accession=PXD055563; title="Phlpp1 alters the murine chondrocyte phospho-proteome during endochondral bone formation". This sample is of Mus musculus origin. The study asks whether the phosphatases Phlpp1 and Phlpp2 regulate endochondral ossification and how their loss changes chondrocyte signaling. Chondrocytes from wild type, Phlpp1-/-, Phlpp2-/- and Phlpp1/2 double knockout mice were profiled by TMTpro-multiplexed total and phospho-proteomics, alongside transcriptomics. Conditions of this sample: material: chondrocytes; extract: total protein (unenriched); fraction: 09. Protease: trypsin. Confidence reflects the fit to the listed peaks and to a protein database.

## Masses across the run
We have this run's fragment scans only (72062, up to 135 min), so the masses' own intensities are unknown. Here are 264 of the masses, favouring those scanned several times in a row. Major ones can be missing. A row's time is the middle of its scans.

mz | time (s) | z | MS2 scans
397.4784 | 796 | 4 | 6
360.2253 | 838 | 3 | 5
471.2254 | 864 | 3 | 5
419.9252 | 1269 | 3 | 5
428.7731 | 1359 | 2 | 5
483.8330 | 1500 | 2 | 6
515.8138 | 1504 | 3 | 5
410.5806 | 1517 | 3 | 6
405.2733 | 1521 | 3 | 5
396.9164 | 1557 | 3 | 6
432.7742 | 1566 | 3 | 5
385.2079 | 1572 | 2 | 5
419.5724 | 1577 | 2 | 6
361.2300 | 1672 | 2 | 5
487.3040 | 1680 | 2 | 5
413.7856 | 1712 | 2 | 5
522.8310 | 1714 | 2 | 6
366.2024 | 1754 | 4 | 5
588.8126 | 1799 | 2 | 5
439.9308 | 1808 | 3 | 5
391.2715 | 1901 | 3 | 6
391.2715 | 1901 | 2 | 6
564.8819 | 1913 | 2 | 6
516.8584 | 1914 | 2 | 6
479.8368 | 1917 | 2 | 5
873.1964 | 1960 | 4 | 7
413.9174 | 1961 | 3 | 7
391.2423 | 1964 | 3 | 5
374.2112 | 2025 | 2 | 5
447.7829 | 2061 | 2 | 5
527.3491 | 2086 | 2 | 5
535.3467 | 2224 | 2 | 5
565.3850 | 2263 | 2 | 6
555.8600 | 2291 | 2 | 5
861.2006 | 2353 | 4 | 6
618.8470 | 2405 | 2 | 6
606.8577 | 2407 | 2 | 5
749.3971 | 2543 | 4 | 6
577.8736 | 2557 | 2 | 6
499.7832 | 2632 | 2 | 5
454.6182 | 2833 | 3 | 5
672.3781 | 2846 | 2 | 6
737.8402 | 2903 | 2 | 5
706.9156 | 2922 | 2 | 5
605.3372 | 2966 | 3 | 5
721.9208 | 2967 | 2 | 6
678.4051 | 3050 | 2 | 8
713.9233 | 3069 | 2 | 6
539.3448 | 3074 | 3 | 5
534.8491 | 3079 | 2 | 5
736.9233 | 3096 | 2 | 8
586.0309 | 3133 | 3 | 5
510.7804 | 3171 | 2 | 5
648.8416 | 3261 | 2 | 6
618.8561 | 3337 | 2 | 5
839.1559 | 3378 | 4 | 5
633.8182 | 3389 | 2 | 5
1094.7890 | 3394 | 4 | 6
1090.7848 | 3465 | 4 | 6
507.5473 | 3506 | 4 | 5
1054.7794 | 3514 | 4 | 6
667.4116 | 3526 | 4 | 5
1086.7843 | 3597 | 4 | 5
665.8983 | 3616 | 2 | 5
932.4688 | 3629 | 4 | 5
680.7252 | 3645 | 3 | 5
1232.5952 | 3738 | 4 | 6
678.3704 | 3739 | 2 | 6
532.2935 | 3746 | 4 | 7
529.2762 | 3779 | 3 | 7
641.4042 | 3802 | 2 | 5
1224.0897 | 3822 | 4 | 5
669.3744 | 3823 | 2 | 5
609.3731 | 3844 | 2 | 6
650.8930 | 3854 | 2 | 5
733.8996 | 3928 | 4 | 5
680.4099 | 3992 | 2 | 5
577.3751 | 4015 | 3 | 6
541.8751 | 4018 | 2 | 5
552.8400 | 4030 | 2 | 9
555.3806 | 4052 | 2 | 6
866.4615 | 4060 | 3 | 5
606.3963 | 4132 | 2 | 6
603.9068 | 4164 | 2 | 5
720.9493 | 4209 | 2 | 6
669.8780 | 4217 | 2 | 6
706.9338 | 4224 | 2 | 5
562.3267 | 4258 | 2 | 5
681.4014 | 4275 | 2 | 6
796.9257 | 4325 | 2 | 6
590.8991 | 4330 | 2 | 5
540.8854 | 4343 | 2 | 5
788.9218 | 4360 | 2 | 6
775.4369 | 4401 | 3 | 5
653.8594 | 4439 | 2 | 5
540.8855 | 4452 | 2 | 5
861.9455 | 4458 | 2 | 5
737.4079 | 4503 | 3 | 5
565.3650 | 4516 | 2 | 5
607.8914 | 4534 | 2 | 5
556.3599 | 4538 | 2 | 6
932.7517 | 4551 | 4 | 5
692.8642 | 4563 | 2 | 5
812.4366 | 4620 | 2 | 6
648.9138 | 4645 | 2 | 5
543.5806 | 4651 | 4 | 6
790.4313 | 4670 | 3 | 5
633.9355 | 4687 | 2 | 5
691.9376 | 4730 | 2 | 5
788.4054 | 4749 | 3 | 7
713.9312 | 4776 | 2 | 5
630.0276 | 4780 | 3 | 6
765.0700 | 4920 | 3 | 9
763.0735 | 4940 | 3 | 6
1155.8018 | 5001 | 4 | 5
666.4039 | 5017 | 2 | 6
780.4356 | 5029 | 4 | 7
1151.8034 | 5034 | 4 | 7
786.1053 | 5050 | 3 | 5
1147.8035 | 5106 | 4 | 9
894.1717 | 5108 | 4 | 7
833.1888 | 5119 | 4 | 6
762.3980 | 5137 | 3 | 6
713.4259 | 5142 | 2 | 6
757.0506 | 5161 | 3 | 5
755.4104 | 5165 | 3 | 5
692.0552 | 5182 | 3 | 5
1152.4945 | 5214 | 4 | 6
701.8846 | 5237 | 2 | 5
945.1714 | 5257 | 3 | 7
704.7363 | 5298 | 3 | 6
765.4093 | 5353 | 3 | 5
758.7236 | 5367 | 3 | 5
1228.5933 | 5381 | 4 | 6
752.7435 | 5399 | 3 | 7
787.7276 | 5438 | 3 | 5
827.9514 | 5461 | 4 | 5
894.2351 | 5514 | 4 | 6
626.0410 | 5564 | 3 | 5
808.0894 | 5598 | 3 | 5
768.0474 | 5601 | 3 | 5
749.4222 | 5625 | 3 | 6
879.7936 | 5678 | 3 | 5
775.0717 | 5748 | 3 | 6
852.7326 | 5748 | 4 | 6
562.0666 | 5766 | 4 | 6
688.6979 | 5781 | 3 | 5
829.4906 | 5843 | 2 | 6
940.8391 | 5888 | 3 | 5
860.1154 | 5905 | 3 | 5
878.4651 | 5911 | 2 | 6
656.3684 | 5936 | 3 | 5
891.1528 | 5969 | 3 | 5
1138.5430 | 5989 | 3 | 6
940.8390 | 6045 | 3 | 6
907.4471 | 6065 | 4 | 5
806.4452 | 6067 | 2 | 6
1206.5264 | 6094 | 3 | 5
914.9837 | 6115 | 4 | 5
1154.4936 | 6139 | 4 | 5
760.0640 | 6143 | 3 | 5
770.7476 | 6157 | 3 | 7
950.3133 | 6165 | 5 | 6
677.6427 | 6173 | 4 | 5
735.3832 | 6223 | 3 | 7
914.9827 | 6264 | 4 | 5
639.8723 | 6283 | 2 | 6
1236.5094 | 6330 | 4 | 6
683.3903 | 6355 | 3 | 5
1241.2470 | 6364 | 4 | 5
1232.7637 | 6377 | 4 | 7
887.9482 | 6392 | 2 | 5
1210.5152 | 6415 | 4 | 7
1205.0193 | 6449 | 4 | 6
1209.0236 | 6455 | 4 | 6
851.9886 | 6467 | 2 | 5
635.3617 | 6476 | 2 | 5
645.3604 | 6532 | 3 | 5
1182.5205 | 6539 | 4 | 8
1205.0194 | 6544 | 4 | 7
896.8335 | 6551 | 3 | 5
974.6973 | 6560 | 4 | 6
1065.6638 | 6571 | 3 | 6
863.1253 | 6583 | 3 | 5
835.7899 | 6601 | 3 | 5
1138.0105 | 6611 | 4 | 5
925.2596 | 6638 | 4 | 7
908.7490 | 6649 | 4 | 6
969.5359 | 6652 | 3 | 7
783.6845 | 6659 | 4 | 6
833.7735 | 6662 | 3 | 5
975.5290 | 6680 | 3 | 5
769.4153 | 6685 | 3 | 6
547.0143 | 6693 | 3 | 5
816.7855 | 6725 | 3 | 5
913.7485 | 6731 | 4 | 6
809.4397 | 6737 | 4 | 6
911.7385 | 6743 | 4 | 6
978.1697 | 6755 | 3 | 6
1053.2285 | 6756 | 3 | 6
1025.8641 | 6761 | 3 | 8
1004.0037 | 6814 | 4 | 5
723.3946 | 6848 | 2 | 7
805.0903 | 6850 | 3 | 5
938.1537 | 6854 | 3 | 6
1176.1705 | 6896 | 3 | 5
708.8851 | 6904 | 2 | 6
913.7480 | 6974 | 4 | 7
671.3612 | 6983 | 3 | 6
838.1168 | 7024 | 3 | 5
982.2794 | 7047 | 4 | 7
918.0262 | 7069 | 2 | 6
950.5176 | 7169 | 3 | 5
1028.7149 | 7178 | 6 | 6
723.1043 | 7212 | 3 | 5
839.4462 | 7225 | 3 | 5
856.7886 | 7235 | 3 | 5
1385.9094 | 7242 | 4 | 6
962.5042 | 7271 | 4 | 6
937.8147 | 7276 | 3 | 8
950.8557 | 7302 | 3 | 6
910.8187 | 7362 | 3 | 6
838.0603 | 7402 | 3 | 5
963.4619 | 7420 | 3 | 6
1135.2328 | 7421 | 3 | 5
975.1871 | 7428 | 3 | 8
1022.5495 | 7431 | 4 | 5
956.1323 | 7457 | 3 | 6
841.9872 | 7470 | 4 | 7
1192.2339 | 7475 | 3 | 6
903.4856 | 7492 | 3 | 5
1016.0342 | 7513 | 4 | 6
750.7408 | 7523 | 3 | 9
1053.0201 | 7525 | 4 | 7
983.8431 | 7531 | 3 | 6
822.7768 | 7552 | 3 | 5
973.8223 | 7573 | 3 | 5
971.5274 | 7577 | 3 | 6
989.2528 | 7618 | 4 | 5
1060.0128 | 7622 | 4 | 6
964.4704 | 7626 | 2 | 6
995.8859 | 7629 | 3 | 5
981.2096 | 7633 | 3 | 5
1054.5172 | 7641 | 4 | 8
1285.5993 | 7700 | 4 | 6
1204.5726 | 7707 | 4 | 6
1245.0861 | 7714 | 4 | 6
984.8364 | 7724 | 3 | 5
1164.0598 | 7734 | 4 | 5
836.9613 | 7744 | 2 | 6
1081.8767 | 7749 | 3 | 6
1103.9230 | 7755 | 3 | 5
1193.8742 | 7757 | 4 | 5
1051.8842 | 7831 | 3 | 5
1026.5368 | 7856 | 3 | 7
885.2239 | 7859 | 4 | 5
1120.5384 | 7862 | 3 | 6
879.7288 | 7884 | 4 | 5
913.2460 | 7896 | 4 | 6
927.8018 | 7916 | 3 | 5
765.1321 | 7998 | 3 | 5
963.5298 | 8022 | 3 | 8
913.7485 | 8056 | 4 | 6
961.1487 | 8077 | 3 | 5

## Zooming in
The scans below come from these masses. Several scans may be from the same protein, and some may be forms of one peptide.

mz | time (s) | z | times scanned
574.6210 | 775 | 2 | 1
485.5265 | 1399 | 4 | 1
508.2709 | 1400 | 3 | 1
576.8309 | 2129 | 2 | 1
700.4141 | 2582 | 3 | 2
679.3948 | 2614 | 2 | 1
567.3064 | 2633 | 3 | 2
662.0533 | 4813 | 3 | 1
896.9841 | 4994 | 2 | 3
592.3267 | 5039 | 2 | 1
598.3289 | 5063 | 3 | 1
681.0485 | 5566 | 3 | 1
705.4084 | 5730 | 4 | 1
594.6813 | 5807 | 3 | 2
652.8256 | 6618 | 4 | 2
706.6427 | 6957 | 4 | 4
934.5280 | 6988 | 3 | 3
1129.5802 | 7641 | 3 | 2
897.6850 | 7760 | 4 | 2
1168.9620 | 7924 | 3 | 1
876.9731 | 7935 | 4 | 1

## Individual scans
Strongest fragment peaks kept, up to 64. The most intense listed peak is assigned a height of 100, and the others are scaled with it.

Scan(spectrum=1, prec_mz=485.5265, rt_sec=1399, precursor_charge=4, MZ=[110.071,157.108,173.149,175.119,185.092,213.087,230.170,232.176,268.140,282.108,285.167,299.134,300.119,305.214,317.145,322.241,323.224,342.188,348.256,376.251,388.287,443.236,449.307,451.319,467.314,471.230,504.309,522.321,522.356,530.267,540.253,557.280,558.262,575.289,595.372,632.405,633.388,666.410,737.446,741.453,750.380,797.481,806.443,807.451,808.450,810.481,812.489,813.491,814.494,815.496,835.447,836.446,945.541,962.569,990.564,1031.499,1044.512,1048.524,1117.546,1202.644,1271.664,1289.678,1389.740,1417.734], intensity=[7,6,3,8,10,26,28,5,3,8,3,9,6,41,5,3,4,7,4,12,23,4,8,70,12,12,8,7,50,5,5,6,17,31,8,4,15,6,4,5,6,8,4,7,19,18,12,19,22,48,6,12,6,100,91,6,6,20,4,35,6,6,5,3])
Proposed peptide: RQGESK(tmtpro)PDSQAK(tmtpro)
ID confidence: secure
Alternative assignments: none found
Annotated peaks: 451.319: y1, 522.356: y2, 737.446: y4, 285.167: b2, 342.188: b3, 471.230: b4, 558.262: b5, 990.564: b6, 1202.644: b8, 1289.678: b9, 1417.734: b10, 632.405: y3-18, 633.388: y3-17, 835.447: y5-17, 268.140: b2-17, 540.253: b5-18, 1271.664: b9-18, 443.236: a4, 530.267: a5, 962.569: a6, 1389.740: a10, 282.108: int PDS-18, 300.119: int PDS, 305.214: tag ion

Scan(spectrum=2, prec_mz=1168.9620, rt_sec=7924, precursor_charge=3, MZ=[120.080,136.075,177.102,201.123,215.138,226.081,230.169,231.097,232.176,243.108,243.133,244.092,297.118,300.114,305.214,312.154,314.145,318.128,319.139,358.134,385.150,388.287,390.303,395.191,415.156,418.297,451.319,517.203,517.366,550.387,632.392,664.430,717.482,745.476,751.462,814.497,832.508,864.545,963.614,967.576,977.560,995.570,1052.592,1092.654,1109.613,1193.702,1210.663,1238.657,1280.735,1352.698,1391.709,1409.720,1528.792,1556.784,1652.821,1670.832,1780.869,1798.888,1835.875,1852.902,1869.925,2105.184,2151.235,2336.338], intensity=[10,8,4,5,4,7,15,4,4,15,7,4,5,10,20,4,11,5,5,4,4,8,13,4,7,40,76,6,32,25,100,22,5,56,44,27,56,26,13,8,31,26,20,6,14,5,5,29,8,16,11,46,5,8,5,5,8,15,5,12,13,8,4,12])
Proposed peptide: (tmtpro)-LVDISYGGENGFNQAIELSTEVLSNVK(tmtpro)
ID confidence: secure
Alternative assignments: none found
Annotated peaks: 451.319: y1, 550.387: y2, 664.430: y3, 751.462: y4, 864.545: y5, 963.614: y6, 1092.654: y7, 1193.702: y8, 1280.735: y9, 418.297: b1, 517.366: b2, 632.392: b3, 745.476: b4, 832.508: b5, 995.570: b6, 1052.592: b7, 1109.613: b8, 1238.657: b9, 1352.698: b10, 1409.720: b11, 1556.784: b12, 1670.832: b13, 1798.888: b14, 1869.925: b15, 814.497: b5-18, 977.560: b6-18, 1391.709: b11-18, 1652.821: b13-18, 1780.869: b14-18, 1852.902: b15-17, 390.303: a1, 717.482: a4, 967.576: a6, 1210.663: a9, 1528.792: a12, 201.123: int IS, 215.138: int IE-28, 226.081: int EN-18, 231.097: int TE, 243.108: int NQ, 243.133: int IE, 244.092: int EN, 314.145: int NQA, 318.128: int STE, 319.139: int NGF, 358.134: int GGEN, 120.080: imm(F), 136.075: imm(Y), 305.214: tag ion

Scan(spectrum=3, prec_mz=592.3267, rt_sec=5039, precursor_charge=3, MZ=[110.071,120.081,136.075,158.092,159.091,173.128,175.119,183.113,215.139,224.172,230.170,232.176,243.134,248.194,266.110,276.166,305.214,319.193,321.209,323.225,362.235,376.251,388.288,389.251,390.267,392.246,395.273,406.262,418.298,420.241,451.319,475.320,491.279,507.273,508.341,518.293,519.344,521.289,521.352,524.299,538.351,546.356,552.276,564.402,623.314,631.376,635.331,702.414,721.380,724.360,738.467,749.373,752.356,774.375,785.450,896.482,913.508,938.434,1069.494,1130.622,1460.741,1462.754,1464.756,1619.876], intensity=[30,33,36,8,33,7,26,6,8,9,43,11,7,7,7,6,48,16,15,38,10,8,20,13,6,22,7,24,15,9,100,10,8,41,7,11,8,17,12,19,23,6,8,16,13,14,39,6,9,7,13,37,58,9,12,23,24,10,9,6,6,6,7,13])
Proposed peptide: (tmtpro)-SDQNLQT(-h2o)ALELTR
ID confidence: probable
Alternative assignments: none found
Annotated peaks: 175.119: y1, 276.166: y2, 389.251: y3, 518.293: y4, 631.376: y5, 702.414: y6, 785.450: y7, 913.508: y8, 392.246: b1, 507.273: b2, 635.331: b3, 749.373: b4, 158.092: y1-17, 896.482: y8-17, 721.380: a4, 305.214: tag ion

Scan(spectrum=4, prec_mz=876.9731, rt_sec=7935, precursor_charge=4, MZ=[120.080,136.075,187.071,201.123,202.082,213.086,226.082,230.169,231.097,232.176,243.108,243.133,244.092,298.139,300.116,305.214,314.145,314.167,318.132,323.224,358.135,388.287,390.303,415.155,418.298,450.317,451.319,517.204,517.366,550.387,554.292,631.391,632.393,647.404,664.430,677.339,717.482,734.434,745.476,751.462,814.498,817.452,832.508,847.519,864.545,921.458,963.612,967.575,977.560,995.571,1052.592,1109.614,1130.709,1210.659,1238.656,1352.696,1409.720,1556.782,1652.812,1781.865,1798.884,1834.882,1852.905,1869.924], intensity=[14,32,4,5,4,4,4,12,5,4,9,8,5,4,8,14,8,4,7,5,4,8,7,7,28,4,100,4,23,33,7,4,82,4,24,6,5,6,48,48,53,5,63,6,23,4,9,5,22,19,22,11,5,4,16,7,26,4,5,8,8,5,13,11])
The same neutral mass as scan 2, at another charge and at about the same time. Recurring here: that scan's b14, b15, y1, y2, y3, y4, y5 and y6.
Proposed peptide: (tmtpro)-LVDISYGGENGFNQAIELSTEVLSNVK(tmtpro)
ID confidence: secure
Alternative assignments: none found
Annotated peaks: 451.319: y1, 550.387: y2, 664.430: y3, 751.462: y4, 864.545: y5, 963.612: y6, 418.298: b1, 517.366: b2, 632.393: b3, 745.476: b4, 832.508: b5, 995.571: b6, 1052.592: b7, 1109.614: b8, 1238.656: b9, 1352.696: b10, 1409.720: b11, 1556.782: b12, 1798.884: b14, 1869.924: b15, 647.404: y3-17, 734.434: y4-17, 847.519: y5-17, 814.498: b5-18, 977.560: b6-18, 1652.812: b13-18, 1781.865: b14-17, 1852.905: b15-17, 390.303: a1, 717.482: a4, 967.575: a6, 1210.659: a9, 187.071: int GE, 201.123: int IS, 202.082: int SN, 213.086: int TE-18, 226.082: int EN-18, 231.097: int TE, 243.108: int NQ, 243.133: int IE, 244.092: int EN, 314.145: int NQA, 358.135: int GGEN, 120.080: imm(F), 136.075: imm(Y), 305.214: tag ion

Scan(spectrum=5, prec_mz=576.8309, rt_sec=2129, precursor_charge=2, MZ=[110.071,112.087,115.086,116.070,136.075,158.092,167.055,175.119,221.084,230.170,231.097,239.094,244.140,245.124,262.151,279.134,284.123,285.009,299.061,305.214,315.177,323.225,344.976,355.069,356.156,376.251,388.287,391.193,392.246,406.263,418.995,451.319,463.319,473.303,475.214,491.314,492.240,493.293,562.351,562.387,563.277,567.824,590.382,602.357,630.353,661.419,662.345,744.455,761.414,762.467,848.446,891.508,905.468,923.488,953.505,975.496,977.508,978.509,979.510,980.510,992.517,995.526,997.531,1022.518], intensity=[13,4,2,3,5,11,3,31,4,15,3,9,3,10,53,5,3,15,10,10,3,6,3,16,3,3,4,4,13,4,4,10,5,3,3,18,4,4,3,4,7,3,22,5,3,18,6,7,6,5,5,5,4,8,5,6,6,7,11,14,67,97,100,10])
Proposed peptide: (tmtpro)-SVVATESR
ID confidence: secure
Alternative assignments: none found
Annotated peaks: 175.119: y1, 262.151: y2, 391.193: y3, 492.240: y4, 563.277: y5, 662.345: y6, 761.414: y7, 392.246: b1, 491.314: b2, 590.382: b3, 661.419: b4, 762.467: b5, 891.508: b6, 158.092: y1-17, 244.140: y2-18, 245.124: y2-17, 475.214: y4-17, 473.303: b2-18, 744.455: b5-18, 463.319: a2, 562.387: a3, 567.824: parent-18^2, 112.087: imm(R-17), 305.214: tag ion

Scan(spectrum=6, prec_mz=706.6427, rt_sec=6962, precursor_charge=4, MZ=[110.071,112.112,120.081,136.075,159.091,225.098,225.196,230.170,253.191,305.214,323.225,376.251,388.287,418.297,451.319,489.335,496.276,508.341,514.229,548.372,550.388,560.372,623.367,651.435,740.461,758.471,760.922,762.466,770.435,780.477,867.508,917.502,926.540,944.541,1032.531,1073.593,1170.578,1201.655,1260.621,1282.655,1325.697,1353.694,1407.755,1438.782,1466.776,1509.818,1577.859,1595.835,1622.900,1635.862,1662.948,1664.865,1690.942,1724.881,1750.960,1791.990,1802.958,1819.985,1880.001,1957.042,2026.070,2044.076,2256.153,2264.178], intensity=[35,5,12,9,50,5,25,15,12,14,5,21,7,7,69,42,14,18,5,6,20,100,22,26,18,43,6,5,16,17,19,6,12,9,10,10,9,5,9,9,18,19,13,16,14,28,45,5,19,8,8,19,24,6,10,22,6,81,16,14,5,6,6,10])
Proposed peptide: unknown

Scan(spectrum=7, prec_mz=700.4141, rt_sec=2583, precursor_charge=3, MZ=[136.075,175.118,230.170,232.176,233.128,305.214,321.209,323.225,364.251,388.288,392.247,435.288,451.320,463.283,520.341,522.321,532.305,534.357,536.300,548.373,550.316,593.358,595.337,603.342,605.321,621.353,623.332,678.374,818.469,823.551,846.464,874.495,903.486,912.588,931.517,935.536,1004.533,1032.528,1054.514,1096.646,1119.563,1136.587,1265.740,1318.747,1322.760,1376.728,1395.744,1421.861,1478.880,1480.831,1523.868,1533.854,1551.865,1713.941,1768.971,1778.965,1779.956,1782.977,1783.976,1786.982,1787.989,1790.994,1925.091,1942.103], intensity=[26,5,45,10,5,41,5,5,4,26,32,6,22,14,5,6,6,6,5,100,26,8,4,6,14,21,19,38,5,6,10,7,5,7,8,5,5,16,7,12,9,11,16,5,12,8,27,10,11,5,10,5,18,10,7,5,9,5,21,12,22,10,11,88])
Proposed peptide: (tmtpro)-SASAGPAGESK(tmtpro)PK(tmtpro)
ID confidence: secure
Alternative assignments: none found
Annotated peaks: 451.320: y1, 548.373: y2, 534.357: y4^2, 1421.861: y8, 1478.880: y9, 392.247: b1, 463.283: b2, 550.316: b3, 621.353: b4, 678.374: b5, 846.464: b7, 903.486: b8, 1032.528: b9, 1119.563: b10, 1551.865: b11, 532.305: b3-18, 603.342: b4-18, 1533.854: b11-18, 364.251: a1, 435.288: a2, 522.321: a3, 593.358: a4, 818.469: a7, 1004.533: a9, 1523.868: a11, 874.495: int PAGESK(tmtpro), 305.214: tag ion

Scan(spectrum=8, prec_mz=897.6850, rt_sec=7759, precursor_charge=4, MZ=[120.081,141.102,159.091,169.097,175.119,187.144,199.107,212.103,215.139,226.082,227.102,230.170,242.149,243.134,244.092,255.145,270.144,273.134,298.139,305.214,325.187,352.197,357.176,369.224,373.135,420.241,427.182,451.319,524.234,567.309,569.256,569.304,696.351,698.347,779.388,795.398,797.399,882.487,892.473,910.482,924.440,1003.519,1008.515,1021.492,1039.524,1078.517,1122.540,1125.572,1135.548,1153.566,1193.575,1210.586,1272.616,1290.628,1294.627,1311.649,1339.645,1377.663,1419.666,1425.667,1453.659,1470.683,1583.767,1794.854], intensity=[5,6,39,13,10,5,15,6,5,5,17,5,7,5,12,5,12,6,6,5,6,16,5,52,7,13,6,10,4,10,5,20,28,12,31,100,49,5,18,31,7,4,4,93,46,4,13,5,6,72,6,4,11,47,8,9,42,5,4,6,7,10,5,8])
Proposed peptide: (tmtpro)-DFETLENWMLQTLNEEPATPEPEAEPPR
ID confidence: secure
Alternative assignments: none found
Annotated peaks: 175.119: y1, 369.224: y3, 569.304: y5, 698.347: y6, 795.398: y7, 924.440: y8, 1021.492: y9, 1122.540: y10, 1193.575: y11, 1290.628: y12, 1419.666: y13, 420.241: b1, 567.309: b2, 696.351: b3, 797.399: b4, 910.482: b5, 1039.524: b6, 1153.566: b7, 1339.645: b8, 1470.683: b9, 1583.767: b10, 255.145: y2-17, 352.197: y3-17, 1272.616: y12-18, 779.388: b4-18, 892.473: b5-18, 1135.548: b7-18, 1453.659: b9-17, 1794.854: b12-18, 882.487: a5, 1125.572: a7, 1311.649: a8, 141.102: int PA-28, 169.097: int PA, 187.144: int TL-28, 199.107: int TP, 215.139: int TL, 226.082: int EN-18, 227.102: int EP, 242.149: int LQ, 243.134: int LE, 244.092: int EN, 270.144: int PAT, 298.139: int EPA, 357.176: int LEN, 373.135: int NEE, 427.182: int EEPA, 524.234: int PEPEA, 120.081: imm(F), 159.091: imm(W), 305.214: tag ion

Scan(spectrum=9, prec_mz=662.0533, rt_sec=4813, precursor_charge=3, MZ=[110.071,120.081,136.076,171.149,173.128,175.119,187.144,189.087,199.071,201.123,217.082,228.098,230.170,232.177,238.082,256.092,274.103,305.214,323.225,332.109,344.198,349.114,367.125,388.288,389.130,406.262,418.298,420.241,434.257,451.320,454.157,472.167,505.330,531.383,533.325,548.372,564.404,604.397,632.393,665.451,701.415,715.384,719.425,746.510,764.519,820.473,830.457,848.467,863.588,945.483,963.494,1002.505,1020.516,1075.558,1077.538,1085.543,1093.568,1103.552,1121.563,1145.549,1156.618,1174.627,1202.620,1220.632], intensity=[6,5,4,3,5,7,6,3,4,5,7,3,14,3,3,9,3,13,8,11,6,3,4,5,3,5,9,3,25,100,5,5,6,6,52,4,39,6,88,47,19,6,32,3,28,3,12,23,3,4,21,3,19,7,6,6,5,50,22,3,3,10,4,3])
Proposed peptide: (tmtpro)-EVVSEDGTVVTIK(tmtpro)
ID confidence: secure
Alternative assignments: none found
Annotated peaks: 451.320: y1, 564.404: y2, 665.451: y3, 764.519: y4, 863.588: y5, 434.257: b1, 533.325: b2, 632.393: b3, 719.425: b4, 848.467: b5, 963.494: b6, 1020.516: b7, 1121.563: b8, 1220.632: b9, 746.510: y4-18, 701.415: b4-18, 830.457: b5-18, 945.483: b6-18, 1002.505: b7-18, 1103.552: b8-18, 1202.620: b9-18, 406.262: a1, 505.330: a2, 604.397: a3, 820.473: a5, 1093.568: a8, 173.128: int TV-28, 189.087: int SE-28, 199.071: int SE-18, 201.123: int TV, 217.082: int SE, 256.092: int DGT-18, 274.103: int DGT, 332.109: int SED, 389.130: int SEDG, 305.214: tag ion

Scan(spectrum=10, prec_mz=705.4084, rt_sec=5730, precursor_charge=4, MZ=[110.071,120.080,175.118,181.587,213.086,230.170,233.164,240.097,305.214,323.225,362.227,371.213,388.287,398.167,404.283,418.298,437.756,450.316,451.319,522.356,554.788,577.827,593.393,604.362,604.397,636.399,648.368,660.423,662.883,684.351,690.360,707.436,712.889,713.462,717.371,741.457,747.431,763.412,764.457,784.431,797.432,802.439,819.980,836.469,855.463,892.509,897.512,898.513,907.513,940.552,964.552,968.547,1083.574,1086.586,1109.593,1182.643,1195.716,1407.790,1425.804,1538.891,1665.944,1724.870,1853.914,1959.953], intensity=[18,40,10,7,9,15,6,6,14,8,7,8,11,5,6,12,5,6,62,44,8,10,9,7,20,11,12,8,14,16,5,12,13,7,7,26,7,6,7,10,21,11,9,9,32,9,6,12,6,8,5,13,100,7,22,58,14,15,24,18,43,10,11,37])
Proposed peptide: (tmtpro)-LTEDK(tmtpro)ETLQFLQQNAK(tmtpro)
ID confidence: secure
Alternative assignments: none found
Annotated peaks: 451.319: y1, 522.356: y2, 636.399: y3, 764.457: y4, 892.509: y5, 418.298: b1, 763.412: b4, 1195.716: b5, 662.883: b6^2, 1425.804: b7, 1538.891: b8, 907.513: b10^2, 747.431: y4-17, 1407.790: b7-18, 898.513: b10-18^2, 120.080: imm(F), 305.214: tag ion
Probable co-eluting peptide: (tmtpro)-VVTHMMPDLPNVGLER, charge 3, m/z 704.71; its peaks: 175.118: y1, 604.397: b3, 741.457: b4, 784.431: y7, 897.512: y8, 1109.593: y10

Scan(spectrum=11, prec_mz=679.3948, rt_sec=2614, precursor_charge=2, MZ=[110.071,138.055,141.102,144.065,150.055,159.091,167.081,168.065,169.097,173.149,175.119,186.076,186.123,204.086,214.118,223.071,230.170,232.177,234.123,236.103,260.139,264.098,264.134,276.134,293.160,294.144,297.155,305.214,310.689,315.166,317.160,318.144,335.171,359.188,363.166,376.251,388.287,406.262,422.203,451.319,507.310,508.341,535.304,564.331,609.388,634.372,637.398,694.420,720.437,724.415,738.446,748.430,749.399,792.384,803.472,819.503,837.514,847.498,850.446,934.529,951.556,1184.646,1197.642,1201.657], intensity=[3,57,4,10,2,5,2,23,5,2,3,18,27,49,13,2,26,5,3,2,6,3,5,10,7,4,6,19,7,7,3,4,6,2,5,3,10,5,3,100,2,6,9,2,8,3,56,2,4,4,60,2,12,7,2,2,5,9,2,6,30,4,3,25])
Proposed peptide: (tmtpro)-TEVDTGK(tmtpro)
ID confidence: secure
Alternative assignments: none found
Annotated peaks: 451.319: y1, 508.341: y2, 609.388: y3, 724.415: y4, 406.262: b1, 535.304: b2, 634.372: b3, 749.399: b4, 850.446: b5, 507.310: a2, 305.214: tag ion

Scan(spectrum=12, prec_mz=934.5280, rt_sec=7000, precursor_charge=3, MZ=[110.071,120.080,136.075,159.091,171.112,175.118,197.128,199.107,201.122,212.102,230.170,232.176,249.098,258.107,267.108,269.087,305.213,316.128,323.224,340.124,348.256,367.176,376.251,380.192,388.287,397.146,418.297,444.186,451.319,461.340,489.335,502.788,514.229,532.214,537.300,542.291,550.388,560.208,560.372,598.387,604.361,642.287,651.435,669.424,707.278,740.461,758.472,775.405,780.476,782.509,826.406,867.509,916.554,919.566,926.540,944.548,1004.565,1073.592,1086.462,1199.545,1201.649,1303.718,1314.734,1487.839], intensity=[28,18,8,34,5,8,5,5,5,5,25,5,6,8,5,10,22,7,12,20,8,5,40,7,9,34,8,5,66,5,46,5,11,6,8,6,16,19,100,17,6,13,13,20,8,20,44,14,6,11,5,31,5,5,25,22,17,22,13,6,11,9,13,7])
Proposed peptide: (tmtpro)-ALAPTWEQLALGLEHSETVK(tmtpro)
ID confidence: secure
Alternative assignments: none found
Annotated peaks: 451.319: y1, 550.388: y2, 651.435: y3, 780.476: y4, 867.509: y5, 1004.565: y6, 502.788: y6^2, 1303.718: y9, 1487.839: y11, 376.251: b1, 489.335: b2, 560.372: b3, 758.472: b5, 944.548: b6, 1073.592: b7, 1201.649: b8, 1314.734: b9, 740.461: b5-18, 926.540: b6-18, 348.256: a1, 461.340: a2, 916.554: a6, 171.112: int LG, 199.107: int PT, 201.122: int TV, 249.098: int EH-18, 258.107: int EQ, 267.108: int EH, 316.128: int WE, 380.192: int LEH, 444.186: int WEQ, 514.229: int PTWE, 642.287: int PTWEQ, 110.071: imm(H), 159.091: imm(W), 305.213: tag ion

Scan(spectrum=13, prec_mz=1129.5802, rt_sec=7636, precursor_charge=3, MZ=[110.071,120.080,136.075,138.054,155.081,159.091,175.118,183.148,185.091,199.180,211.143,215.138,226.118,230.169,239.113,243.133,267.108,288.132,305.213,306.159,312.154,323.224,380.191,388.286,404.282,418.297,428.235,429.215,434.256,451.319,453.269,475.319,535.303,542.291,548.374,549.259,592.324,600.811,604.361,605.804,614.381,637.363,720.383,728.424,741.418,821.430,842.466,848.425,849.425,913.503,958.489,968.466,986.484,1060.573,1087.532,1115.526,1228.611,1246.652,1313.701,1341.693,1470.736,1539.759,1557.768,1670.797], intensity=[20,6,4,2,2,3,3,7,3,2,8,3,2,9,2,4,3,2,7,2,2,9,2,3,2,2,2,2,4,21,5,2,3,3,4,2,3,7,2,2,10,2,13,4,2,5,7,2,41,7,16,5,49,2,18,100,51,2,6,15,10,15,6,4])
Proposed peptide: (tmtpro)-ETGQEHELIESMPLLEWFANNYK(tmtpro)
ID confidence: secure
Alternative assignments: none found
Annotated peaks: 451.319: y1, 614.381: y2, 728.424: y3, 842.466: y4, 913.503: y5, 1060.573: y6, 1246.652: y7, 434.256: b1, 535.303: b2, 592.324: b3, 720.383: b4, 849.425: b5, 986.484: b6, 1115.526: b7, 1228.611: b8, 1341.693: b9, 1470.736: b10, 1557.768: b11, 968.466: b6-18, 549.259: b7-18^2, 605.804: b8-18^2, 1539.759: b11-18, 1670.797: b12-18, 821.430: a5, 958.489: a6, 1087.532: a7, 1313.701: a9, 183.148: int PL-28, 211.143: int PL, 215.138: int EL-28, 239.113: int EH-28, 243.133: int EL, 267.108: int EH, 380.191: int HEL, 429.215: int LEW, 453.269: int PLLE, 110.071: imm(H), 120.080: imm(F), 136.075: imm(Y), 159.091: imm(W), 305.213: tag ion

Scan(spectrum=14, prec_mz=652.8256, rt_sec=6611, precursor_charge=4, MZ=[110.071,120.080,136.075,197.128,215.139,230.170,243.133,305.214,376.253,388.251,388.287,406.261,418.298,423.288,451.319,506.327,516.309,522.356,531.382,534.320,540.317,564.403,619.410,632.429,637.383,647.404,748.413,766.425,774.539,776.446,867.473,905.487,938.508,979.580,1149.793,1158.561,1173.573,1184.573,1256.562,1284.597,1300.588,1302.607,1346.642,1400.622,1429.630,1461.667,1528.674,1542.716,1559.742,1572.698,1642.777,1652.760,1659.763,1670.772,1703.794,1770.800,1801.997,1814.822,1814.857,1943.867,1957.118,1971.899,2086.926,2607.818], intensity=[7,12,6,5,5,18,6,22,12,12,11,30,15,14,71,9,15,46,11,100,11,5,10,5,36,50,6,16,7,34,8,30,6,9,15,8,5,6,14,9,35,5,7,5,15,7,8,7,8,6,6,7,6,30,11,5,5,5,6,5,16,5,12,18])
Proposed peptide: (tmtpro)-GTAIEYATGC(cam)DIDWNEGK(tmtpro)
ID confidence: probable
Alternative assignments: none found
Annotated peaks: 451.319: y1, 637.383: y3, 534.320: b3, 647.404: b4, 776.446: b5, 1971.899: b15, 1652.760: y12-17, 1814.822: y13-18, 1943.867: y14-18, 516.309: b3-18, 506.327: a3, 619.410: a4, 136.075: imm(Y), 305.214: tag ion

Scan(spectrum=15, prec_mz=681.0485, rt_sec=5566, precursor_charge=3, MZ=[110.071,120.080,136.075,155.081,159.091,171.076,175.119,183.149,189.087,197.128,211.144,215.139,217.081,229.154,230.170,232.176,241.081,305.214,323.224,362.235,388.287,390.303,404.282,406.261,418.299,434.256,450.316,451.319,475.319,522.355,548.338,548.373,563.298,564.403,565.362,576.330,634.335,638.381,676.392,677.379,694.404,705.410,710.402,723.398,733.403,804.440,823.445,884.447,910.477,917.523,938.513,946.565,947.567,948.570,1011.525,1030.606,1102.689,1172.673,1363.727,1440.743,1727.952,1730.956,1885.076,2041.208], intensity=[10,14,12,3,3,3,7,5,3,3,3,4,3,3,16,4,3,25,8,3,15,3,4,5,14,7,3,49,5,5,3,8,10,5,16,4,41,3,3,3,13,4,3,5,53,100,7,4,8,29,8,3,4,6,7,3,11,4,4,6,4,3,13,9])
Proposed peptide: (tmtpro)-EEAVALLTSEENK(tmtpro)
ID confidence: secure
Alternative assignments: none found
Annotated peaks: 451.319: y1, 565.362: y2, 694.404: y3, 823.445: y4, 910.477: y5, 1011.525: y6, 434.256: b1, 563.298: b2, 634.335: b3, 733.403: b4, 804.440: b5, 917.523: b6, 1030.606: b7, 548.338: y2-17, 676.392: y3-18, 677.379: y3-17, 406.261: a1, 705.410: a4, 171.076: int TS-18, 189.087: int TS, 197.128: int LT-18, 215.139: int LT, 217.081: int SE, 305.214: tag ion

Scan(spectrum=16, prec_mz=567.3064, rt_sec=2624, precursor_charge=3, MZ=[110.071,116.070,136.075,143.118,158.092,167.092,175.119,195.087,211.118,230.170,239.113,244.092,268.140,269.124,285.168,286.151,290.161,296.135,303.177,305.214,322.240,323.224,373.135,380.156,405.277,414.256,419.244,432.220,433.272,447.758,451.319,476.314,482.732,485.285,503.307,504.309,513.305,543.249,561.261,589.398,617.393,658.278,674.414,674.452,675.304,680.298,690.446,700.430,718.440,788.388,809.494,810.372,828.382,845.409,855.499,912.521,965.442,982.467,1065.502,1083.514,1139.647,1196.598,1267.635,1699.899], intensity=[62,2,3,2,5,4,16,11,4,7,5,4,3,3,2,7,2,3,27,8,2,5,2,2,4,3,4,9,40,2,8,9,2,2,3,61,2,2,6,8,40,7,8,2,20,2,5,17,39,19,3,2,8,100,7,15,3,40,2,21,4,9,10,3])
Proposed peptide: (tmtpro)-QALTHGLNEEQR
ID confidence: secure
Alternative assignments: none found
Annotated peaks: 175.119: y1, 303.177: y2, 432.220: y3, 561.261: y4, 675.304: y5, 788.388: y6, 845.409: y7, 982.467: y8, 1083.514: y9, 1196.598: y10, 1267.635: y11, 433.272: b1, 504.309: b2, 617.393: b3, 718.440: b4, 855.499: b5, 912.521: b6, 513.305: b7^2, 1139.647: b8, 158.092: y1-17, 285.168: y2-18, 286.151: y2-17, 543.249: y4-18, 658.278: y5-17, 828.382: y7-17, 965.442: y8-17, 482.732: y8-18^2, 1065.502: y9-18, 700.430: b4-18, 419.244: b5-18^2, 447.758: b6-18^2, 405.277: a1, 476.314: a2, 589.398: a3, 690.446: a4, 1699.899: parent, 167.092: int HG-28, 195.087: int HG, 211.118: int TH-28, 239.113: int TH, 244.092: int NE, 296.135: int THG, 373.135: int NEE, 110.071: imm(H), 305.214: tag ion

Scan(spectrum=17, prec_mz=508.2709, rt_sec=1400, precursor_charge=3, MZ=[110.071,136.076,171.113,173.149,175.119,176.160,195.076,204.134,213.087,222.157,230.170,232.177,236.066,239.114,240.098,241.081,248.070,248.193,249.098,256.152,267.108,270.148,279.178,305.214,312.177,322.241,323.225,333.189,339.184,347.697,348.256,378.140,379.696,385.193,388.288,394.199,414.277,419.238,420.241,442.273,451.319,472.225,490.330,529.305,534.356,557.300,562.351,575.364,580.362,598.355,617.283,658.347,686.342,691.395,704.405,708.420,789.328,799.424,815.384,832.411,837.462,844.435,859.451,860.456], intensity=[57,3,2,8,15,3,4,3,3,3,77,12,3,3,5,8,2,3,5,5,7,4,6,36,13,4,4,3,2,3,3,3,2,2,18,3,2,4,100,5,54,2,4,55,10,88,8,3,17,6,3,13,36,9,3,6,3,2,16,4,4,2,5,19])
Proposed peptide: (tmtpro)-DHEEQEK(tmtpro)
ID confidence: secure
Alternative assignments: none found
Annotated peaks: 451.319: y1, 580.362: y2, 708.420: y3, 837.462: y4, 419.238: y4^2, 420.241: b1, 557.300: b2, 686.342: b3, 815.384: b4, 472.225: b5^2, 562.351: y2-18, 691.395: y3-17, 270.148: b2-18^2, 529.305: a2, 658.347: a3, 239.114: int HE-28, 249.098: int HE-18, 267.108: int HE, 110.071: imm(H), 305.214: tag ion

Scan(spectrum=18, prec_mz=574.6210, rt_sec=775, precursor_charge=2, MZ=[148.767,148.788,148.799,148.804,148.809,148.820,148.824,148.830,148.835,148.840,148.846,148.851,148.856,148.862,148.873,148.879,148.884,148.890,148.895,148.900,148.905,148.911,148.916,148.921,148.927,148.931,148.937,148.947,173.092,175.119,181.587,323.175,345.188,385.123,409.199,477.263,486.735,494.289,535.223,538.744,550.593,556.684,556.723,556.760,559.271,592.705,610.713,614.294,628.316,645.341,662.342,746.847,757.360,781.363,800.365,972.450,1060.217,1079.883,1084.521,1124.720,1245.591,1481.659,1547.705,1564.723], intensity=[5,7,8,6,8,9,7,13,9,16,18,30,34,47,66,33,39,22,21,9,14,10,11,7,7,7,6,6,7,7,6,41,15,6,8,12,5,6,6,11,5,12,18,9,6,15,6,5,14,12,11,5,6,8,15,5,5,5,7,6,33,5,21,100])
Proposed peptide: no confident match

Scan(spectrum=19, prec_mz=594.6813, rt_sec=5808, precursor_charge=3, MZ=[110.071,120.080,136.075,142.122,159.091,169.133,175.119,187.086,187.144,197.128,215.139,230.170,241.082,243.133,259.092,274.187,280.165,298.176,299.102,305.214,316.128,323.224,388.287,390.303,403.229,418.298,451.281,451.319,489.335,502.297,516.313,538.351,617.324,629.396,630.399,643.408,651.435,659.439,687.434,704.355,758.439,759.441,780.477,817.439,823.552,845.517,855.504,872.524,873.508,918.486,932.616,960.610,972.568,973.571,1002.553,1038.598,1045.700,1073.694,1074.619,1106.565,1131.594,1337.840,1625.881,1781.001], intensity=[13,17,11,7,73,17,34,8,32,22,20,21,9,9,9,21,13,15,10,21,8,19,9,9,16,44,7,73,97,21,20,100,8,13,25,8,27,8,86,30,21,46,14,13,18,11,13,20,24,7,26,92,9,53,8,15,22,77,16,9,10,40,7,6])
Proposed peptide: (tmtpro)-LAPTWEELSK(tmtpro)
ID confidence: secure
Alternative assignments: none found
Annotated peaks: 451.319: y1, 538.351: y2, 651.435: y3, 780.477: y4, 418.298: b1, 489.335: b2, 687.434: b4, 873.508: b5, 1002.553: b6, 1131.594: b7, 855.504: b5-18, 390.303: a1, 659.439: a4, 845.517: a5, 159.091: imm(W), 305.214: tag ion

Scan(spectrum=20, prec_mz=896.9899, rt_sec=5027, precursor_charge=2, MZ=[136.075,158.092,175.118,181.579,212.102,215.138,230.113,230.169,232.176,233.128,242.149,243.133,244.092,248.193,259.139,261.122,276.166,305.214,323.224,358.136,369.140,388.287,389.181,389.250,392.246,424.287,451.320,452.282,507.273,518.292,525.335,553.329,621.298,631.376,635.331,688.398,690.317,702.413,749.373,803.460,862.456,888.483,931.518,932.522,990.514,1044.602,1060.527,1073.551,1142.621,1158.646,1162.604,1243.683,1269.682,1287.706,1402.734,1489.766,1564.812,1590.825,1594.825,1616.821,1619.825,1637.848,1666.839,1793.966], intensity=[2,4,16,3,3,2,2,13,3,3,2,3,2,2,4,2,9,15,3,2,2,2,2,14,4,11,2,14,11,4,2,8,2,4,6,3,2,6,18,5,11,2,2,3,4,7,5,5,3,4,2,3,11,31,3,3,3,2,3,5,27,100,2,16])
Compared with scan 3, the neutral mass is about 18.01 Da heavier. The peaks in common include that scan's b3, b4, y1, y2, y3, y4, y5 and y6. Moved by the same mass: scan 3's y7 to 803.460, y8 to 931.518.
Proposed peptide: (tmtpro)-SDQNLQTALELTR
ID confidence: secure
Alternative assignments: none found
Annotated peaks: 175.118: y1, 276.166: y2, 389.250: y3, 518.292: y4, 631.376: y5, 702.413: y6, 803.460: y7, 931.518: y8, 1044.602: y9, 1158.646: y10, 392.246: b1, 507.273: b2, 635.331: b3, 749.373: b4, 862.456: b5, 990.514: b6, 1162.604: b8, 158.092: y1-17, 259.139: y2-17, 1269.682: y11-17, 1073.551: b7-18, 888.483: parent-17^2, 358.136: int DQN, 305.214: tag ion

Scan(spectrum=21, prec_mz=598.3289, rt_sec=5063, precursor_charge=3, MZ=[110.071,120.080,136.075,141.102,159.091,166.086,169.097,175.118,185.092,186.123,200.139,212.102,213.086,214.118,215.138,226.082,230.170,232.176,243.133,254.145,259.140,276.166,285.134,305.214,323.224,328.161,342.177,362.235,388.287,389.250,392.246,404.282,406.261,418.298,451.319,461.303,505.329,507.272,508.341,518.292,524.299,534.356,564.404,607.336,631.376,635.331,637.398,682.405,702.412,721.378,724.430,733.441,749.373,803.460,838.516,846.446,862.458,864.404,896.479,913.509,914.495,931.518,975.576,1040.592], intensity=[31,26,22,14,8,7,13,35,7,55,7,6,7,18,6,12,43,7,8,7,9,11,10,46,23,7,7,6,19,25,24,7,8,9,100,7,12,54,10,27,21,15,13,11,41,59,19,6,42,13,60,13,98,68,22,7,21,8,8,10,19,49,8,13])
The same neutral mass as scan 20, in a different charge state. Recurring here: that scan's y1, y2, y3, y4, y5, y6, y7 and y8.
Proposed peptide: (tmtpro)-SDQNLQTALELTR
ID confidence: secure
Alternative assignments: none found
Annotated peaks: 175.118: y1, 276.166: y2, 389.250: y3, 518.292: y4, 631.376: y5, 702.412: y6, 803.460: y7, 931.518: y8, 392.246: b1, 507.272: b2, 635.331: b3, 749.373: b4, 862.458: b5, 259.140: y2-17, 186.123: y3-18^2, 913.509: y8-18, 914.495: y8-17, 607.336: a3, 721.378: a4, 215.138: int LT, 243.133: int LE, 305.214: tag ion

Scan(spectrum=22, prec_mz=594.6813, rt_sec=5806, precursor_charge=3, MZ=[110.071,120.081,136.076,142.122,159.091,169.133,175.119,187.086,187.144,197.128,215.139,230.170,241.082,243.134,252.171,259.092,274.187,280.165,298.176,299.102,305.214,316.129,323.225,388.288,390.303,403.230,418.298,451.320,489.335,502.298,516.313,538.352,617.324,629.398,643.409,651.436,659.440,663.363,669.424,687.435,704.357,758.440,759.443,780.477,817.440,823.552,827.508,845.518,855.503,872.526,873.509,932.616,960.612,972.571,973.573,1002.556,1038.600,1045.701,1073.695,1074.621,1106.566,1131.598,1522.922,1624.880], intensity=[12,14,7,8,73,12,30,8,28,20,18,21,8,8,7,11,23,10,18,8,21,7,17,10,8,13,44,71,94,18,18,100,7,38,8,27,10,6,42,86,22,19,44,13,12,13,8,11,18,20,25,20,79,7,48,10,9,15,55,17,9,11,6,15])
Same precursor as scan 19 and at about the same time. Shared peaks include that scan's b4, b5, b6, b7, y1, y2, y3 and y4.
Proposed peptide: (tmtpro)-LAPTWEELSK(tmtpro)
ID confidence: secure
Alternative assignments: none found
Annotated peaks: 451.320: y1, 538.352: y2, 651.436: y3, 780.477: y4, 418.298: b1, 489.335: b2, 687.435: b4, 873.509: b5, 1002.556: b6, 1131.598: b7, 669.424: b4-18, 855.503: b5-18, 390.303: a1, 659.440: a4, 845.518: a5, 215.139: int EL-28, 241.082: int EE-18, 243.134: int EL, 259.092: int EE, 316.129: int WE, 159.091: imm(W), 305.214: tag ion

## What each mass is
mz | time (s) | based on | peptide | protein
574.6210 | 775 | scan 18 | unknown | -
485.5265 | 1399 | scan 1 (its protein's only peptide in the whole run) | RQGESK(tmtpro)PDSQAK(tmtpro) | Tceal5 (or a close relative) (rests on one peptide)
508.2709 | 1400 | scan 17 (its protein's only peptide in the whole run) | (tmtpro)-DHEEQEK(tmtpro) | Med6 (rests on one peptide)
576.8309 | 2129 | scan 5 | (tmtpro)-SVVATESR | Rnf10
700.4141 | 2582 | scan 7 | (tmtpro)-SASAGPAGESK(tmtpro)PK(tmtpro) | Rnf10
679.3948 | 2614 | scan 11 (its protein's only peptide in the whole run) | (tmtpro)-TEVDTGK(tmtpro) | Syne3 (rests on one peptide)
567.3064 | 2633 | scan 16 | (tmtpro)-QALTHGLNEEQR | Ipo7
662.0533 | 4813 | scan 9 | (tmtpro)-EVVSEDGTVVTIK(tmtpro) | Klhdc4
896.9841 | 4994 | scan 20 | (tmtpro)-SDQNLQTALELTR | Ipo7
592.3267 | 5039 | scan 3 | (tmtpro)-SDQNLQT(-h2o)ALELTR | Ipo7
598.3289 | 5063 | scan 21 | (tmtpro)-SDQNLQTALELTR | Ipo7
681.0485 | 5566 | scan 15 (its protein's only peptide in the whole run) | (tmtpro)-EEAVALLTSEENK(tmtpro) | Pdzrn3 (rests on one peptide)
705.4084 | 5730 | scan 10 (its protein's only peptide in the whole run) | (tmtpro)-LTEDK(tmtpro)ETLQFLQQNAK(tmtpro) | Tubgcp2 (rests on one peptide)
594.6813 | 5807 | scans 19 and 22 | (tmtpro)-LAPTWEELSK(tmtpro) | Txndc5
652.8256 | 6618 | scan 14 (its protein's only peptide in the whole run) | (tmtpro)-GTAIEYATGC(cam)DIDWNEGK(tmtpro) | Nap1l2 (rests on one peptide)
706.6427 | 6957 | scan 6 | unknown | -
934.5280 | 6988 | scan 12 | (tmtpro)-ALAPTWEQLALGLEHSETVK(tmtpro) | Txndc5
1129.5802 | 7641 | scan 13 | (tmtpro)-ETGQEHELIESMPLLEWFANNYK(tmtpro) | Etf1
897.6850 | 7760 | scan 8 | (tmtpro)-DFETLENWMLQTLNEEPATPEPEAEPPR | Txndc5
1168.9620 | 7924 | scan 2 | (tmtpro)-LVDISYGGENGFNQAIELSTEVLSNVK(tmtpro) | Etf1
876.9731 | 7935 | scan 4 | (tmtpro)-LVDISYGGENGFNQAIELSTEVLSNVK(tmtpro) | Etf1

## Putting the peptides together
- Scans 2, 4 and 13: 2 peptides of Eukaryotic peptide chain release factor subunit 1 (Etf1, Q8BWY3). These scans cover residues 253-279 and 361-383 of its 437 residues.
- Scans 3, 16, 20 and 21: 2 peptides of Importin-7 (Ipo7, Q9EPL8). These scans cover residues 490-502 and 978-989 of its 1038 residues.
- Scans 5 and 7: 2 peptides of E3 ubiquitin-protein ligase RNF10 (Rnf10, Q3UIW5). These scans cover residues 39-51 and 277-284 of its 804 residues.
- Scans 8, 12, 19 and 22: 3 peptides of Thioredoxin domain-containing protein 5 (Txndc5, Q91W90). These scans cover residues 142-169, 208-227 and 341-350 of its 417 residues.